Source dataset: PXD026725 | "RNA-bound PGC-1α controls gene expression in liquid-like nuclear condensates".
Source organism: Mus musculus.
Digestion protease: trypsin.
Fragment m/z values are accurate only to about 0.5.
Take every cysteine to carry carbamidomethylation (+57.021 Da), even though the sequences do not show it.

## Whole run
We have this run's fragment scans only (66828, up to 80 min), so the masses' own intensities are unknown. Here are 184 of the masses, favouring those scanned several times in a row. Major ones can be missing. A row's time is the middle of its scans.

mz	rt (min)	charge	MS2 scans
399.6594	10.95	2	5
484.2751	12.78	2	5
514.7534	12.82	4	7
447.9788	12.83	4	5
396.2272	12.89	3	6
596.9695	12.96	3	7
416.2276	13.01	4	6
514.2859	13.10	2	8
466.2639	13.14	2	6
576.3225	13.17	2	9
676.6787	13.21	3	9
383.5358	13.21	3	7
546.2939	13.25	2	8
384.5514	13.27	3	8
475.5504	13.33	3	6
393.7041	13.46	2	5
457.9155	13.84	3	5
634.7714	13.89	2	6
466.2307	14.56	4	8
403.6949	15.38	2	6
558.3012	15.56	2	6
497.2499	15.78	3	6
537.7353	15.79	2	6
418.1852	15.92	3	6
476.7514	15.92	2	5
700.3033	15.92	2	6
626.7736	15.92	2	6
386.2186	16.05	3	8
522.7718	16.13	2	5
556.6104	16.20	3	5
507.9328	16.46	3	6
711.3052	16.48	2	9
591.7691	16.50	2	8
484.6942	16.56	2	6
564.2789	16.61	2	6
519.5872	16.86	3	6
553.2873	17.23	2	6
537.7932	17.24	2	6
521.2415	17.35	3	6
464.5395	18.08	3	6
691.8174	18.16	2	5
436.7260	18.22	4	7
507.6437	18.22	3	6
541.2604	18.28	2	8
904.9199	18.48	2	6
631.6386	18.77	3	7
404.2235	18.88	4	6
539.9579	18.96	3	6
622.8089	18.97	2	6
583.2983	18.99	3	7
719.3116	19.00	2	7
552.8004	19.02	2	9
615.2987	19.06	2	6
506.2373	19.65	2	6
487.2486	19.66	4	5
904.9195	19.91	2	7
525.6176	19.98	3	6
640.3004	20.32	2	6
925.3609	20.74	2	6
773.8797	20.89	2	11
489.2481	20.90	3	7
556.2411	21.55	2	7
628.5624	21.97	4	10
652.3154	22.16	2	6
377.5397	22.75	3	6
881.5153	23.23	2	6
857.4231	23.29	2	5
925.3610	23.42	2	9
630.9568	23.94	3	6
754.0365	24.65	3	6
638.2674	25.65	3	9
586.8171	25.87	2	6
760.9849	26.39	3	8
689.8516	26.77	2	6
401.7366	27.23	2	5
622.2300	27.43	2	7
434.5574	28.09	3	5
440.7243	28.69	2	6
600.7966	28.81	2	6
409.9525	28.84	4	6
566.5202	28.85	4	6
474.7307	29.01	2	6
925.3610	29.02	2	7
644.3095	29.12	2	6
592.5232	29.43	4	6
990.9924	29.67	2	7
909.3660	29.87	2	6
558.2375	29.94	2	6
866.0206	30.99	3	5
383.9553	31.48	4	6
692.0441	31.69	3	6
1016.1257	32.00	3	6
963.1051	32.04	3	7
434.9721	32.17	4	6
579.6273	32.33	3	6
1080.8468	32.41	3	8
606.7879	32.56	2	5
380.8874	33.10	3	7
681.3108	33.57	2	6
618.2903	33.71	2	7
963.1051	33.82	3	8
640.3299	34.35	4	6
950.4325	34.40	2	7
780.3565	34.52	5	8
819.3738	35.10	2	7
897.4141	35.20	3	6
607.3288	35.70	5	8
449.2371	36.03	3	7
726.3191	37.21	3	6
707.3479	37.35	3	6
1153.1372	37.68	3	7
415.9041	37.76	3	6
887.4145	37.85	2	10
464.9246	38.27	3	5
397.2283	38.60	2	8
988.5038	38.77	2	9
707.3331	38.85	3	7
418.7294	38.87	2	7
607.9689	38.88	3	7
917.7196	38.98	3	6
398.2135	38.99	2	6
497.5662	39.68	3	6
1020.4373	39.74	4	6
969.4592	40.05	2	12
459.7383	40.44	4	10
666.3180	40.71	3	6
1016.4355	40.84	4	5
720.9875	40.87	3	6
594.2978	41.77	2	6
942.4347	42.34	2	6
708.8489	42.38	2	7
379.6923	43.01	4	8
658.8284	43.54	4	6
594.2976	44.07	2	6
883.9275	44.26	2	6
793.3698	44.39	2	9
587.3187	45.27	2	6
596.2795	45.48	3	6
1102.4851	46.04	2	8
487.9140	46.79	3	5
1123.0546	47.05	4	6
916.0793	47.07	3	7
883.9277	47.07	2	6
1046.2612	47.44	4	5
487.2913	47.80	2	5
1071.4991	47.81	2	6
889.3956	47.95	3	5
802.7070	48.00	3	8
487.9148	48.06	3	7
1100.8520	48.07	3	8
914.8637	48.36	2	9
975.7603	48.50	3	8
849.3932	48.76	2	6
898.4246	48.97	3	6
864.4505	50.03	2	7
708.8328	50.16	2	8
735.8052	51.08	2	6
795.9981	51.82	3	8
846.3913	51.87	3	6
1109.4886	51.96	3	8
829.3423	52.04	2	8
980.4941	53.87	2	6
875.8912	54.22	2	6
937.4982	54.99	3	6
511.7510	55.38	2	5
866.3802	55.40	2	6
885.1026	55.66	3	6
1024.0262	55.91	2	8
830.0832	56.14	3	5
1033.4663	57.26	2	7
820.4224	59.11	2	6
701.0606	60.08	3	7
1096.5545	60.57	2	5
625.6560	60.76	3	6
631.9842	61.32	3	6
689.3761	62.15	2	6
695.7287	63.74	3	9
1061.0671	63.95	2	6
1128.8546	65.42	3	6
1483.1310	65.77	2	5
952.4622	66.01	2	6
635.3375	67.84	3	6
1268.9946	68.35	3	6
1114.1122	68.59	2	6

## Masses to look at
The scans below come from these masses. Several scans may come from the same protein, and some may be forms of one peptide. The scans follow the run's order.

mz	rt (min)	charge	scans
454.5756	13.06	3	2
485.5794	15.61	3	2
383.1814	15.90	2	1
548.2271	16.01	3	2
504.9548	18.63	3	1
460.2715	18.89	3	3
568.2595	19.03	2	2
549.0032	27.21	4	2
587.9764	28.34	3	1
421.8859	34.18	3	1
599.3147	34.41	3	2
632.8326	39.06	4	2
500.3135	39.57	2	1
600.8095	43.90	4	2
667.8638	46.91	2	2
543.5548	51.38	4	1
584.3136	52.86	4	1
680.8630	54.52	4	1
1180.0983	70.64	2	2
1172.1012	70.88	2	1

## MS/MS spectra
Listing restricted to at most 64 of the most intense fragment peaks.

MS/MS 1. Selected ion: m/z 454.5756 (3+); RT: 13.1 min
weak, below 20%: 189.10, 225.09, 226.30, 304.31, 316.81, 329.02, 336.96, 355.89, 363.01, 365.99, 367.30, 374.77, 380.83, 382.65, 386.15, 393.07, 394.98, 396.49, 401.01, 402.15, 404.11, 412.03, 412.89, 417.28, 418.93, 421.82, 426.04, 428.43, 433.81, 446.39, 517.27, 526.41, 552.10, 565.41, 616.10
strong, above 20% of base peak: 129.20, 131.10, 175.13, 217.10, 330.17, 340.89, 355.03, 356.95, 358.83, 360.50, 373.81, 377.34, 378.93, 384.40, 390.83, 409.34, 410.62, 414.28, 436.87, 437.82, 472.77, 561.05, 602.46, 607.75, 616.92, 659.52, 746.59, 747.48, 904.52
Peaks accounted for: 175.13 y1 | 373.81 y7^2 | 380.83 b8^2 | 409.34 y8^2 or b9^2 | 417.28 y3 | 517.27 y10^2 or a5 | 561.05 y11^2 | 602.46 y5 | 659.52 y6 | 746.59 y7 | 747.48 y7+i | 904.52 y9
Shortlist:
1) LQSESASGGKNKR | 99%

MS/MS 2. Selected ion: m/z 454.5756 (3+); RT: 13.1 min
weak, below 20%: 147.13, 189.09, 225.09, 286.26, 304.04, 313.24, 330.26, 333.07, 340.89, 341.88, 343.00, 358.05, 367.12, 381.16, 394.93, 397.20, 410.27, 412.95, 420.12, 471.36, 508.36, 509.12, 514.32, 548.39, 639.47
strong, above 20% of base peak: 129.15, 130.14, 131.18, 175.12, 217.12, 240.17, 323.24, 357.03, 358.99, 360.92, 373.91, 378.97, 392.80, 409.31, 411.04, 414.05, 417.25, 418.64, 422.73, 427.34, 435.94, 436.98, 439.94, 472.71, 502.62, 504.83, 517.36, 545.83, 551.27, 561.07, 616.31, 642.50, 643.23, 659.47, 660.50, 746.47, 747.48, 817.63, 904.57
Same precursor as scan 1 and at about the same time. Recurring here: that scan's y1, y3, y6, y7, y7^2, y9 and y11^2.
Peaks accounted for: 175.12 y1 | 286.26 y2-17 | 330.26 y6^2 | 373.91 y7^2 | 409.31 y8^2 or b9^2 | 417.25 y3 | 517.36 y10^2 | 561.07 y11^2 | 616.31 b6 | 659.47 y6 | 660.50 y6+i | 746.47 y7 | 747.48 y7+i | 904.57 y9
Shortlist:
1) LQSESASGGKNKR | 99%

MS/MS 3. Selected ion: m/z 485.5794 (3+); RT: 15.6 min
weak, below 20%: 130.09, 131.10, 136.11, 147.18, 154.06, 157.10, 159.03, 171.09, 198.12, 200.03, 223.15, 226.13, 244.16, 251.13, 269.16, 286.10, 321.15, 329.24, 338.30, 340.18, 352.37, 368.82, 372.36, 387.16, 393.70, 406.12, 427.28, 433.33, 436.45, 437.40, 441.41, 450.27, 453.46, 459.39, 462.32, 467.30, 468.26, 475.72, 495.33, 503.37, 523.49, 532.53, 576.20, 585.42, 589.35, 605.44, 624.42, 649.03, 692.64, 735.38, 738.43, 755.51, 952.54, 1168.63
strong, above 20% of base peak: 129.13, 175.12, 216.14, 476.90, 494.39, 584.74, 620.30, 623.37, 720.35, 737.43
Peaks accounted for: 136.11 imm Y | 159.03 b2 | 175.12 y1 | 269.16 b3-18 | 338.30 y2 | 433.33 y7^2 | 437.40 y3 | 476.90 y8^2 | 494.39 y4 | 495.33 y4+i | 503.37 b5 | 584.74 y10^2 | 605.44 y5-18 | 623.37 y5 | 624.42 y5+i | 649.03 y11^2 | 692.64 y12^2 | 720.35 y6-17 | 737.43 y6 | 738.43 y6+i | 952.54 y8 | 1168.63 y10
Shortlist:
1) ASKSESKNEGVYR | 99%

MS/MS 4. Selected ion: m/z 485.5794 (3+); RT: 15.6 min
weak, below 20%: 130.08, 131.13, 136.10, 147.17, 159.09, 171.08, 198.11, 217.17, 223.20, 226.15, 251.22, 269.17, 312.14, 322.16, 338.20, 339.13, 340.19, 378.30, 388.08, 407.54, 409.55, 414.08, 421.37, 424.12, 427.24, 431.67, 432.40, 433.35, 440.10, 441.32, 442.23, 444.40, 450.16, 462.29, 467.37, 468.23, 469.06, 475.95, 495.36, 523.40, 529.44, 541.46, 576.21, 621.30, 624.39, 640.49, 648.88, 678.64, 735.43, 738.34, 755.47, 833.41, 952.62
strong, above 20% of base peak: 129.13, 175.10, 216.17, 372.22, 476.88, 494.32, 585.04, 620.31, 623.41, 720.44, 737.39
Same precursor as scan 3 and at about the same time. Recurring here: scan 3's y2, y4, y5, y6, y8, y8^2, y10^2 and y11^2.
Peaks accounted for: 136.10 imm Y | 159.09 b2 | 175.10 y1 | 269.17 b3-18 | 338.20 y2 | 476.88 y8^2 | 494.32 y4 | 495.36 y4+i | 541.46 y9^2 | 585.04 y10^2 | 623.41 y5 | 624.39 y5+i | 648.88 y11^2 | 737.39 y6 | 738.34 y6+i | 952.62 y8
Shortlist:
1) ASKSESKNEGVYR | 99%

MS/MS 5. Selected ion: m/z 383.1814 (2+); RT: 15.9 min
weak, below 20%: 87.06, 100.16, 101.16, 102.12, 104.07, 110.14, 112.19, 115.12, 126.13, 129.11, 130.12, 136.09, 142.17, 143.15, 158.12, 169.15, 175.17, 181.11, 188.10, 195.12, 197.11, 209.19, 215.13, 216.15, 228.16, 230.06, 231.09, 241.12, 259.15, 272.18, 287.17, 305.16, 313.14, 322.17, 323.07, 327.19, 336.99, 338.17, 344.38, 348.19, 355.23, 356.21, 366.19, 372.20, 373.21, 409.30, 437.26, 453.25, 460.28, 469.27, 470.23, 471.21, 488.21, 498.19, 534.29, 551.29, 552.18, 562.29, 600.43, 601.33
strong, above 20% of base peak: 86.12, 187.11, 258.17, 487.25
Peaks accounted for: 86.12 imm L/I | 158.12 y1-17 | 169.15 b2-18 | 175.17 y1 | 187.11 b2 | 322.17 y2 | 562.29 y5-17
Shortlist:
1) EGGISM(ox)R | 40%
2) something unlisted | 60%

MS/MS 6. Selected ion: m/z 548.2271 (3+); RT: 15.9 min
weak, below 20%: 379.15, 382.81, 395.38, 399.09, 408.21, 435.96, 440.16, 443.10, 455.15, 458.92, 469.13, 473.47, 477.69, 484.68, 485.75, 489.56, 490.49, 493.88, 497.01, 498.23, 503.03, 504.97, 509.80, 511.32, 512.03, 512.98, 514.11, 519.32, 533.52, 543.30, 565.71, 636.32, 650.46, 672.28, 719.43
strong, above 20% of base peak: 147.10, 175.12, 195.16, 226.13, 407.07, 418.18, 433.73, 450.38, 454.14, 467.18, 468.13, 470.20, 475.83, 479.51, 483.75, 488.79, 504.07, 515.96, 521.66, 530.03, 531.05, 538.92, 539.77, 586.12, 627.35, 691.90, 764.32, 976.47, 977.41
Peaks accounted for: 175.12 y1 | 226.13 b2-18 | 382.81 b7^2 or y5^2 | 440.16 y6^2 or b8^2 | 467.18 y3 | 488.79 y7^2 | 530.03 b5 | 586.12 y9^2 | 627.35 y4 | 636.32 y10^2 | 764.32 y5 or b7 | 976.47 y7 | 977.41 y7+i
Shortlist:
1) ENQTGHPDHCYER | 99%

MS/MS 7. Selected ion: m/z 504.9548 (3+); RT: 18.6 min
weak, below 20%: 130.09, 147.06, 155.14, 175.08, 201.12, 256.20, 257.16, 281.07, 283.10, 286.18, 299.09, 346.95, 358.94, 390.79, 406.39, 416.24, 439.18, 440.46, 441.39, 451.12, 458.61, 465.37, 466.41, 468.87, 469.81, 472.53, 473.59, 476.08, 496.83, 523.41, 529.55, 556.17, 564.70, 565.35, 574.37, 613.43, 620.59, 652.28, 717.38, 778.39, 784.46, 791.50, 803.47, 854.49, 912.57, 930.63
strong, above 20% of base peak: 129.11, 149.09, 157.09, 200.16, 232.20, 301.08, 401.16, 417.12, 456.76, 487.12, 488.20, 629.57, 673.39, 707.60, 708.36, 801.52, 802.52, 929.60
Peaks accounted for: 157.09 y1-18 | 175.08 y1 | 256.20 y2-18 | 257.16 b4^2 or y2-17 | 620.59 b11^2 | 784.46 y7
Shortlist:
1) LQDRSEALVQVVR | 60%
2) something unlisted | 40%

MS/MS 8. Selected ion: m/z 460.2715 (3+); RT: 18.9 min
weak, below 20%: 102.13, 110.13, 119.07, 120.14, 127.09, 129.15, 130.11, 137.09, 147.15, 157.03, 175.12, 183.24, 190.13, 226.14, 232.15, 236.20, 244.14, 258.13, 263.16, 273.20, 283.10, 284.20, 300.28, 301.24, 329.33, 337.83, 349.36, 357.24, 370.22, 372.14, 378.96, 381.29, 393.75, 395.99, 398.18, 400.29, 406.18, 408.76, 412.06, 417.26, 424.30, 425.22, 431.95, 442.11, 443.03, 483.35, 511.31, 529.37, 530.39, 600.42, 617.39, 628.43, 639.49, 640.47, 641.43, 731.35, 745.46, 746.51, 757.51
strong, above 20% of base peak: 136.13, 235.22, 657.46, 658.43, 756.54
Peaks accounted for: no ion series assigned
Shortlist: no reliable match

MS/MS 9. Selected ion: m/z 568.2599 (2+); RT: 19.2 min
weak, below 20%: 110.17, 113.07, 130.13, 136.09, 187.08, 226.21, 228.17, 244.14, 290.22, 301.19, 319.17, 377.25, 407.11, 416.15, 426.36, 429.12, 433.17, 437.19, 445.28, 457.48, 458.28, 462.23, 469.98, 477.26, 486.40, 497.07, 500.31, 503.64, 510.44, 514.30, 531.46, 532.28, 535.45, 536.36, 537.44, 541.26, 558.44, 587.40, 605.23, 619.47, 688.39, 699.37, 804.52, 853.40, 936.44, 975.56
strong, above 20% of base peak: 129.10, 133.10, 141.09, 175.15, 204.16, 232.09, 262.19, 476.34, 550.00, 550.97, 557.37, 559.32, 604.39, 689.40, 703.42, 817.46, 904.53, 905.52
Peaks accounted for: 133.10 a1 | 175.15 y1 | 204.16 a2 | 232.09 b2 | 244.14 y2-18 | 262.19 y2 | 301.19 b3-18 | 319.17 b3 | 377.25 y3 | 416.15 b4-17 | 433.17 b4 | 476.34 y4 | 514.30 b5-18 | 532.28 b5 | 559.32 parent-18^2 | 604.39 y5 | 605.23 y5+i | 703.42 y6 | 817.46 y7 | 904.53 y8 | 905.52 y8+i | 975.56 y9
Shortlist:
1) CASNVQVDSR | 99%

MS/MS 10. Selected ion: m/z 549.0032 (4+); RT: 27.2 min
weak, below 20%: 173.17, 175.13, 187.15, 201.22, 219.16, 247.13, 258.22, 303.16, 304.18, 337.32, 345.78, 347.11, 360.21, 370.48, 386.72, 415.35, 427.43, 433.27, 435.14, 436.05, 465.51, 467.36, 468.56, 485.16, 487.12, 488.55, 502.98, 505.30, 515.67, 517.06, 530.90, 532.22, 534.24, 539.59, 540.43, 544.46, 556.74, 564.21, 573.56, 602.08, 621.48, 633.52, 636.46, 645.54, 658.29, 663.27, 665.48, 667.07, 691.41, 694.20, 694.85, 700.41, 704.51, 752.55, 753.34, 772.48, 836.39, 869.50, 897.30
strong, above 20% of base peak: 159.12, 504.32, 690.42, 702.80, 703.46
Peaks accounted for: 159.12 imm W | 175.13 y1 | 304.18 y2 | 433.27 y3 | 504.32 y4 | 505.30 y4+i | 602.08 b12^2 | 645.54 b13^2 | 690.42 y5 | 691.41 y5+i | 700.41 b6 | 702.80 b14^2 | 752.55 b15^2 | 772.48 y6-17
Shortlist:
1) NRGSERPSSSSGSDVWAEER | 99%

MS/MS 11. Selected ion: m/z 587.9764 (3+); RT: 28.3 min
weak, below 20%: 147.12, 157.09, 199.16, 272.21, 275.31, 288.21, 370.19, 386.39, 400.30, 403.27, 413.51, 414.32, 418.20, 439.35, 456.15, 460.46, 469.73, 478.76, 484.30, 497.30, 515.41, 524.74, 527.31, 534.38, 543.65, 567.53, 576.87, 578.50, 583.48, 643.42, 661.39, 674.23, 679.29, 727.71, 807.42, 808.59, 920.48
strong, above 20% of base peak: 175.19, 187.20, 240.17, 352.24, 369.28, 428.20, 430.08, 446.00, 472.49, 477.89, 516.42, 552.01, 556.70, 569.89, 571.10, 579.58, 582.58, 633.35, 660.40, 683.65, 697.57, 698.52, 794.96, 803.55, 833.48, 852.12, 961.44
Peaks accounted for: 175.19 y1 | 272.21 y2 | 352.24 y3-17 | 369.28 y3 | 484.30 b4-17 | 497.30 y4 | 552.01 b9^2 | 633.35 b10^2 | 660.40 y5 | 697.57 b11^2 | 803.55 y13^2 | 807.42 y6
Shortlist:
1) RSTRPTQQFYQPPR | 99%

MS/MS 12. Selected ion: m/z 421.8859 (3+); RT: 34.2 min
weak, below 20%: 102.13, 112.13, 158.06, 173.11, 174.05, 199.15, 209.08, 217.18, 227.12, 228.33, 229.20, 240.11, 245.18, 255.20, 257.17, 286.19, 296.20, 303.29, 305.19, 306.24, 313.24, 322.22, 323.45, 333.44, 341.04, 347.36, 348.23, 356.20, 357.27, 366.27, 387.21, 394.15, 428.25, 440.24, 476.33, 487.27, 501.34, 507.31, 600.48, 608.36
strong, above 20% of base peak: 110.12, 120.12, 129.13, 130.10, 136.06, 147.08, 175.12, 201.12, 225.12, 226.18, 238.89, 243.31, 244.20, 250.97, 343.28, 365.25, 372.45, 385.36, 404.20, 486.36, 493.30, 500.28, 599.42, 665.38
Peaks accounted for: no ion series assigned
Shortlist: not identified

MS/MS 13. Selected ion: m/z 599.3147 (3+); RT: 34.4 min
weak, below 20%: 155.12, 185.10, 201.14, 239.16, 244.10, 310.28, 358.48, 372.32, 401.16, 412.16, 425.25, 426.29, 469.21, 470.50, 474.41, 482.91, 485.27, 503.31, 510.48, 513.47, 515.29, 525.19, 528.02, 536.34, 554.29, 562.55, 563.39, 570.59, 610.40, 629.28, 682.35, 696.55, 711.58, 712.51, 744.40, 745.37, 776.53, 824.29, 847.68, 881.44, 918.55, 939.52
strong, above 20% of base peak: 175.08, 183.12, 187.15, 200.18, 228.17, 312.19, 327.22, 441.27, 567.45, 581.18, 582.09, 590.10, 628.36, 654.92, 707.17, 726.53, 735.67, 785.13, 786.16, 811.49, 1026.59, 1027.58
Peaks accounted for: 175.08 y1 | 200.18 a2 | 228.17 b2 | 312.19 y2 | 327.22 b3 | 441.27 y3 | 470.50 y7^2 | 536.34 y4-18 | 554.29 y4 | 570.59 y9^2 | 682.35 y5 | 707.17 y12^2 | 735.67 y13^2 | 785.13 y14^2 | 811.49 y6 or b15^2 | 939.52 y7 | 1026.59 y8 | 1027.58 y8+i
Shortlist:
1) NLVGSEGLSKEQLEHR | 99%

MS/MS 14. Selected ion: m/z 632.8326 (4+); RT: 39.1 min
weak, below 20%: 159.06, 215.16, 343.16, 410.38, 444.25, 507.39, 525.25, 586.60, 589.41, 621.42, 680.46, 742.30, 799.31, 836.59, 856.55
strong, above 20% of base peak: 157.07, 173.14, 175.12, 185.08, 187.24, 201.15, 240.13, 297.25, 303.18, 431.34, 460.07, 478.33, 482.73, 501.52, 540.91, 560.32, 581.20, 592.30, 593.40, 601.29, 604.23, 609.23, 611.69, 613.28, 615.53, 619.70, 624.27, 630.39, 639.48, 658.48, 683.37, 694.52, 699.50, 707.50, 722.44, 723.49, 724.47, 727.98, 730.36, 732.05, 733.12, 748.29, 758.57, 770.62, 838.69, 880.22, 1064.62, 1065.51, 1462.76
Peaks accounted for: 157.07 y1-18 | 175.12 y1 | 303.18 y2 | 343.16 b3 | 431.34 y3 | 560.32 y4 | 639.48 b6-18 | 683.37 y11^2 | 707.50 y5 | 732.05 y12^2 | 770.62 b7 | 880.22 y15^2 | 1065.51 y8 | 1462.76 y12
Shortlist:
1) KTLQVSLPAKPANDNDEFEKQR | 99%

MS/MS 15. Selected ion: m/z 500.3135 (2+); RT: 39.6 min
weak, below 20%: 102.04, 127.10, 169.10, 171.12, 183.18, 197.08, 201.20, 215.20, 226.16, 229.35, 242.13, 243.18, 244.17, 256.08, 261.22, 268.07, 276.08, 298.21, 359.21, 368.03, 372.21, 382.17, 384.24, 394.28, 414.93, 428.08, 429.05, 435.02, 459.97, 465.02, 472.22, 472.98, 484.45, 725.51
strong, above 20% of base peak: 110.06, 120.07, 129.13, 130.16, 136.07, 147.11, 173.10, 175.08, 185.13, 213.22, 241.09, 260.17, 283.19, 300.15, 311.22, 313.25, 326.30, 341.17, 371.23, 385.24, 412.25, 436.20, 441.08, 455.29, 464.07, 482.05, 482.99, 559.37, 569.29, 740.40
Peaks accounted for: 129.13 y1-18 | 147.11 y1 | 183.18 b2-17 | 243.18 y2-17 | 260.17 y2 | 300.15 a3 | 311.22 b3-17 | 436.20 y8^2 | 559.37 y5 | 740.40 b7
Shortlist:
1) KAQIALDIK | 70%
2) something unlisted | 30%

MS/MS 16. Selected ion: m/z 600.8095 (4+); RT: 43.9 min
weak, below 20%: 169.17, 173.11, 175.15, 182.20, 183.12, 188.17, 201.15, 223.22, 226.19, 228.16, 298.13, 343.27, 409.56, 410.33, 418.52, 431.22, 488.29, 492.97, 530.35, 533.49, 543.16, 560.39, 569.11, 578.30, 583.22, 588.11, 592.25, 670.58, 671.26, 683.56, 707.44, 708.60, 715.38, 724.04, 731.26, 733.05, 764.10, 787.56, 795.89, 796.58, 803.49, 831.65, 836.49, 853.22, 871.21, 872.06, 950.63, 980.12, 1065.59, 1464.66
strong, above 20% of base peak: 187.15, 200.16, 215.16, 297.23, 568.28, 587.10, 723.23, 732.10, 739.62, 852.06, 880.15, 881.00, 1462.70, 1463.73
Against scan 14, this peptide measures about 128.09 Da lighter. Recurring here: that scan's y3, y4, y5, y8, y11^2, y12, y12^2 and y15^2. Shifted by that mass: scan 14's b3 to 215.16 (b2 here).
Peaks accounted for: 175.15 y1 | 187.15 a2 | 215.16 b2 | 343.27 b3 | 431.22 y3 | 488.29 y12^3 | 533.49 y8^2 | 560.39 y4 | 587.10 y15^3 | 683.56 y11^2 | 707.44 y5 | 708.60 y5+i | 732.10 y12^2 | 739.62 b7 | 795.89 y13^2 | 831.65 y14^2 | 836.49 y6 | 871.21 y15-18^2 | 880.15 y15^2 | 980.12 y17^2 | 1065.59 y8 | 1462.70 y12 | 1463.73 y12+i
Shortlist:
1) TLQVSLPAKPANDNDEFEKQR | 99%

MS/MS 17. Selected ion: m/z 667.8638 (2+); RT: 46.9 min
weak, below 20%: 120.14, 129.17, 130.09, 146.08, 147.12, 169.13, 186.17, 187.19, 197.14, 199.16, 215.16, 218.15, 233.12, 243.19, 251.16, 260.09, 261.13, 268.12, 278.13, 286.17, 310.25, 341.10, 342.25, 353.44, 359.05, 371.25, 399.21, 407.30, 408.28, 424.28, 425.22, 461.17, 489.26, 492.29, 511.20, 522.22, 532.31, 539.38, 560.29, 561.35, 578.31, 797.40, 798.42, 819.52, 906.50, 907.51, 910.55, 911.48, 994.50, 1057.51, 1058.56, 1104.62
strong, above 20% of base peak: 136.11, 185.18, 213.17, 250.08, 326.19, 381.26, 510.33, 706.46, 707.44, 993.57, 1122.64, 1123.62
Peaks accounted for: 129.17 y1-18 | 136.11 imm Y | 147.12 y1 | 185.18 a2 | 213.17 b2 | 218.15 y2 | 342.25 b3 | 381.26 y3 | 492.29 y4-18 | 510.33 y4 | 511.20 y4+i | 706.46 y6 | 707.44 y6+i | 819.52 y7 | 906.50 y8 | 907.51 y8+i | 993.57 y9 | 994.50 y9+i | 1104.62 y10-18 | 1122.64 y10 | 1123.62 y10+i
Shortlist:
1) VIESSIPVEYAK | 99%

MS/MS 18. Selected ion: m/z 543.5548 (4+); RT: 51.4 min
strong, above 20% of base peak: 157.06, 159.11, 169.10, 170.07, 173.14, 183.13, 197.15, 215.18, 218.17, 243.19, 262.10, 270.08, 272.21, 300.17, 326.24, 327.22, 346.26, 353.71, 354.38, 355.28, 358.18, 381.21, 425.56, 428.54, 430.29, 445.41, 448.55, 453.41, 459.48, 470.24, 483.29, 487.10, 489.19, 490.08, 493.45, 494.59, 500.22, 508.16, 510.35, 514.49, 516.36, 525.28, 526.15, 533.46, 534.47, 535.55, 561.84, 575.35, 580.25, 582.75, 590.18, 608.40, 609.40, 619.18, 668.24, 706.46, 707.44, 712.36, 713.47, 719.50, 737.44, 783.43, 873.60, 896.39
Against scan 17, the neutral mass is about 836.48 Da heavier. Recurring here: scan 17's y2, y3, y4 and y6.
Peaks accounted for: 218.17 y2 | 381.21 y3 | 483.29 b5 | 510.35 y4 | 525.28 b10^2 | 561.84 y10^2 | 580.25 b6 | 590.18 b11^2 | 668.24 y12^2 or b13-18^2 | 706.46 y6 | 707.44 y6+i | 896.39 b17^2
Shortlist:
1) SGPIKPEKVIESSIPVEYAK | 99%

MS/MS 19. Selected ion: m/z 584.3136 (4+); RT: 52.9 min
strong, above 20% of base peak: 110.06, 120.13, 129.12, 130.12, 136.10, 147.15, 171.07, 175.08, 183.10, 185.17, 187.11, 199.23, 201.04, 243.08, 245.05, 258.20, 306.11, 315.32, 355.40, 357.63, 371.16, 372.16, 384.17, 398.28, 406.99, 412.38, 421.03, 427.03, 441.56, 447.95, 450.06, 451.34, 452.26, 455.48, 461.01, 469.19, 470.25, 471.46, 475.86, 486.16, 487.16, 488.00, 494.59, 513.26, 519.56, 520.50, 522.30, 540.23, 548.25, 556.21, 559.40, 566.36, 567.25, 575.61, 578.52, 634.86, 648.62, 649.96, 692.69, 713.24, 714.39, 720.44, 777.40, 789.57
Peaks accounted for: no ion series assigned
Shortlist: unidentified

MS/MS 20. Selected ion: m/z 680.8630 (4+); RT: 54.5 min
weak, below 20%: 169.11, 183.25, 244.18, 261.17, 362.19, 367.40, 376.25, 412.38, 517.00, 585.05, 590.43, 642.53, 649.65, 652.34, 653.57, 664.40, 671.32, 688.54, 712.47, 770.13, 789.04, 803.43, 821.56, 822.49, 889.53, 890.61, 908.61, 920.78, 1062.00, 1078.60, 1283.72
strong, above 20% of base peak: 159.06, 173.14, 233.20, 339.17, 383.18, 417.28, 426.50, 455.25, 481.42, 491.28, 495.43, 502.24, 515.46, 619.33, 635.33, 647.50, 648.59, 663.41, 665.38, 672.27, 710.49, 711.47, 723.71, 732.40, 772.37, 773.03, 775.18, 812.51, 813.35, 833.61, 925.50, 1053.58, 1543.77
Peaks accounted for: 244.18 y2 | 367.40 b4 | 495.43 b5 | 502.24 y5 | 515.46 y13^3 | 585.05 y10^2 | 642.53 y11^2 | 665.38 y6 | 671.32 y18^3 | 710.49 b8 | 711.47 b8+i | 772.37 y13^2 | 812.51 y7 | 813.35 y7+i | 889.53 b10-17 or b18-18^2 | 925.50 y8 | 1053.58 y9 | 1078.60 b12 | 1283.72 y11 | 1543.77 y13
Shortlist:
1) VGPIKSAGPVTAVPYDDKIFYNSGPK | 99%

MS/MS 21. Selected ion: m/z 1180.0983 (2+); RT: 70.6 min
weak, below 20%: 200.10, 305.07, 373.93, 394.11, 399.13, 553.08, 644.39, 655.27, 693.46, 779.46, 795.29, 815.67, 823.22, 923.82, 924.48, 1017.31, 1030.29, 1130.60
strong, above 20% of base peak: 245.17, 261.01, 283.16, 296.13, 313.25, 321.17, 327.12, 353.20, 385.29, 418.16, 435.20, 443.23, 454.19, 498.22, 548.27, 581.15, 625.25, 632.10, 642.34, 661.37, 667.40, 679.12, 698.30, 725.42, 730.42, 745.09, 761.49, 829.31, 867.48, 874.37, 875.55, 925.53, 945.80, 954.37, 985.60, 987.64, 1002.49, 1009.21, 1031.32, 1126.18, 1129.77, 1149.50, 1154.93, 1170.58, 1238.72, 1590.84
Peaks accounted for: 200.10 b2 | 296.13 b3-17 | 313.25 b3 | 321.17 y3 | 418.16 y4-17 | 435.20 y4 | 443.23 b4-17 | 548.27 y5 | 644.39 y6-17 | 661.37 y6 | 874.37 b8 | 987.64 y9 | 1129.77 y11 | 1130.60 y11+i
Shortlist:
1) QALM(ox)DNANNLEAALNVLLNSSK | 90%

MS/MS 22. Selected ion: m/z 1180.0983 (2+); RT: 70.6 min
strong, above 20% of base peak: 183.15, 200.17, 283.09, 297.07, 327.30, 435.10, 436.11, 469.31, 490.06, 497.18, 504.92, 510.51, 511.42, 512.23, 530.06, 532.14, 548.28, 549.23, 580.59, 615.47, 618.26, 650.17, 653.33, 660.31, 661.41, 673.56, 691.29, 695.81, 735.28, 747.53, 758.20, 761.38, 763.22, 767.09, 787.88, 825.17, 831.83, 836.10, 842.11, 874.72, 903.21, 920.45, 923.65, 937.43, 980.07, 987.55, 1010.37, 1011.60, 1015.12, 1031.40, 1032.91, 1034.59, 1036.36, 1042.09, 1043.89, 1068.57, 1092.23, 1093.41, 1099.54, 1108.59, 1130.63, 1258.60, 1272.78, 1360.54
The same precursor as scan 21 and at about the same time. Shared peaks include that scan's b2, y4, y5, y6 and y9.
Peaks accounted for: 183.15 b2-17 | 200.17 b2 | 435.10 y4 | 548.28 y5 | 661.41 y6 | 836.10 y16^2 | 874.72 y8 | 987.55 y9 | 1258.60 y12
Shortlist:
1) QALM(ox)DNANNLEAALNVLLNSSK | 90%

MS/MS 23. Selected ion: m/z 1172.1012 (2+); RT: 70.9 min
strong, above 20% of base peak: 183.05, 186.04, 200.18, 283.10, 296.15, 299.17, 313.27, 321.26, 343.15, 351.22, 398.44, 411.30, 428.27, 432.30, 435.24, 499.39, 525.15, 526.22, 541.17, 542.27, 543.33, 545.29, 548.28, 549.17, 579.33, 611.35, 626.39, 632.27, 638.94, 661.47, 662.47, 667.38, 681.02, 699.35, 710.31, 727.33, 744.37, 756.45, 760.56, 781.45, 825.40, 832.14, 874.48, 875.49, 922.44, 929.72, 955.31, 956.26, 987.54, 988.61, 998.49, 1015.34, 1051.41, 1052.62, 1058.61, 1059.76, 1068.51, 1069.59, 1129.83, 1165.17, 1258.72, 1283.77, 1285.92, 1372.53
Compared with scan 21, the neutral mass is about 15.99 Da lighter. Shared peaks include that scan's b2, b3, y3, y4, y5, y6, y9 and y11.
Peaks accounted for: 183.05 b2-17 | 200.18 b2 | 296.15 b3-17 | 313.27 b3 | 321.26 y3 | 435.24 y4 | 548.28 y5 | 549.17 y5+i | 661.47 y6 | 727.33 b7-17 | 744.37 b7 | 760.56 y7 | 874.48 y8 | 987.54 y9 | 988.61 y9+i | 1058.61 y10 | 1059.76 y10+i | 1068.51 b10-17 | 1129.83 y11 | 1258.72 y12
Shortlist:
1) QALMDNANNLEAALNVLLNSSK | 99%

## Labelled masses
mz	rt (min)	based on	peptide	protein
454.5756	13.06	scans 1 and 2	LQSESASGGKNKR	Mtrex
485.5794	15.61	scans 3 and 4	ASKSESKNEGVYR	Tdrd3
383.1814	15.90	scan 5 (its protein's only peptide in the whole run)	EGGISM(ox)R (only a guess)	Eif4g3, if the peptide is right (rests on one peptide)
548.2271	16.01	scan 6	ENQTGHPDHCYER	Tdrd3
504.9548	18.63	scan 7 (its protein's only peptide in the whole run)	LQDRSEALVQVVR (uncertain)	Galnt9, if the peptide is right (rests on one peptide)
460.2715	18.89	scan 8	unknown	-
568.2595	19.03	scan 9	CASNVQVDSR	Tdrd3
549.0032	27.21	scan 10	NRGSERPSSSSGSDVWAEER	Tdrd3
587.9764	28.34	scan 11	RSTRPTQQFYQPPR	Tdrd3
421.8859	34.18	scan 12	unknown	-
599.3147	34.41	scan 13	NLVGSEGLSKEQLEHR	Bcl9l
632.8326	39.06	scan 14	KTLQVSLPAKPANDNDEFEKQR	Tdrd3
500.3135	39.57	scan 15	KAQIALDIK (uncertain)	Mtrex, if the peptide is right
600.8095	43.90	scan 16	TLQVSLPAKPANDNDEFEKQR	Tdrd3
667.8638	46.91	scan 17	VIESSIPVEYAK	Tdrd3
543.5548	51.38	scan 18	SGPIKPEKVIESSIPVEYAK	Tdrd3
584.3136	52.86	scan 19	unknown	-
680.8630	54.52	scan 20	VGPIKSAGPVTAVPYDDKIFYNSGPK	Tdrd3
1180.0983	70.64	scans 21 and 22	QALM(ox)DNANNLEAALNVLLNSSK	Tdrd3
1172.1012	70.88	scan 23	QALMDNANNLEAALNVLLNSSK	Tdrd3

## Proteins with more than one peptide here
- Scans 3, 4, 6, 9, 10, 11, 14, 16, 17, 18, 20, 21, 22 and 23: 11 peptides of Tudor domain-containing protein 3 (Tdrd3, Q91W18). These scans cover residues 191-200, 206-227, 272-284, 307-328, 448-467, 537-549, 599-624, 627-646 and 727-740 of its 743 residues.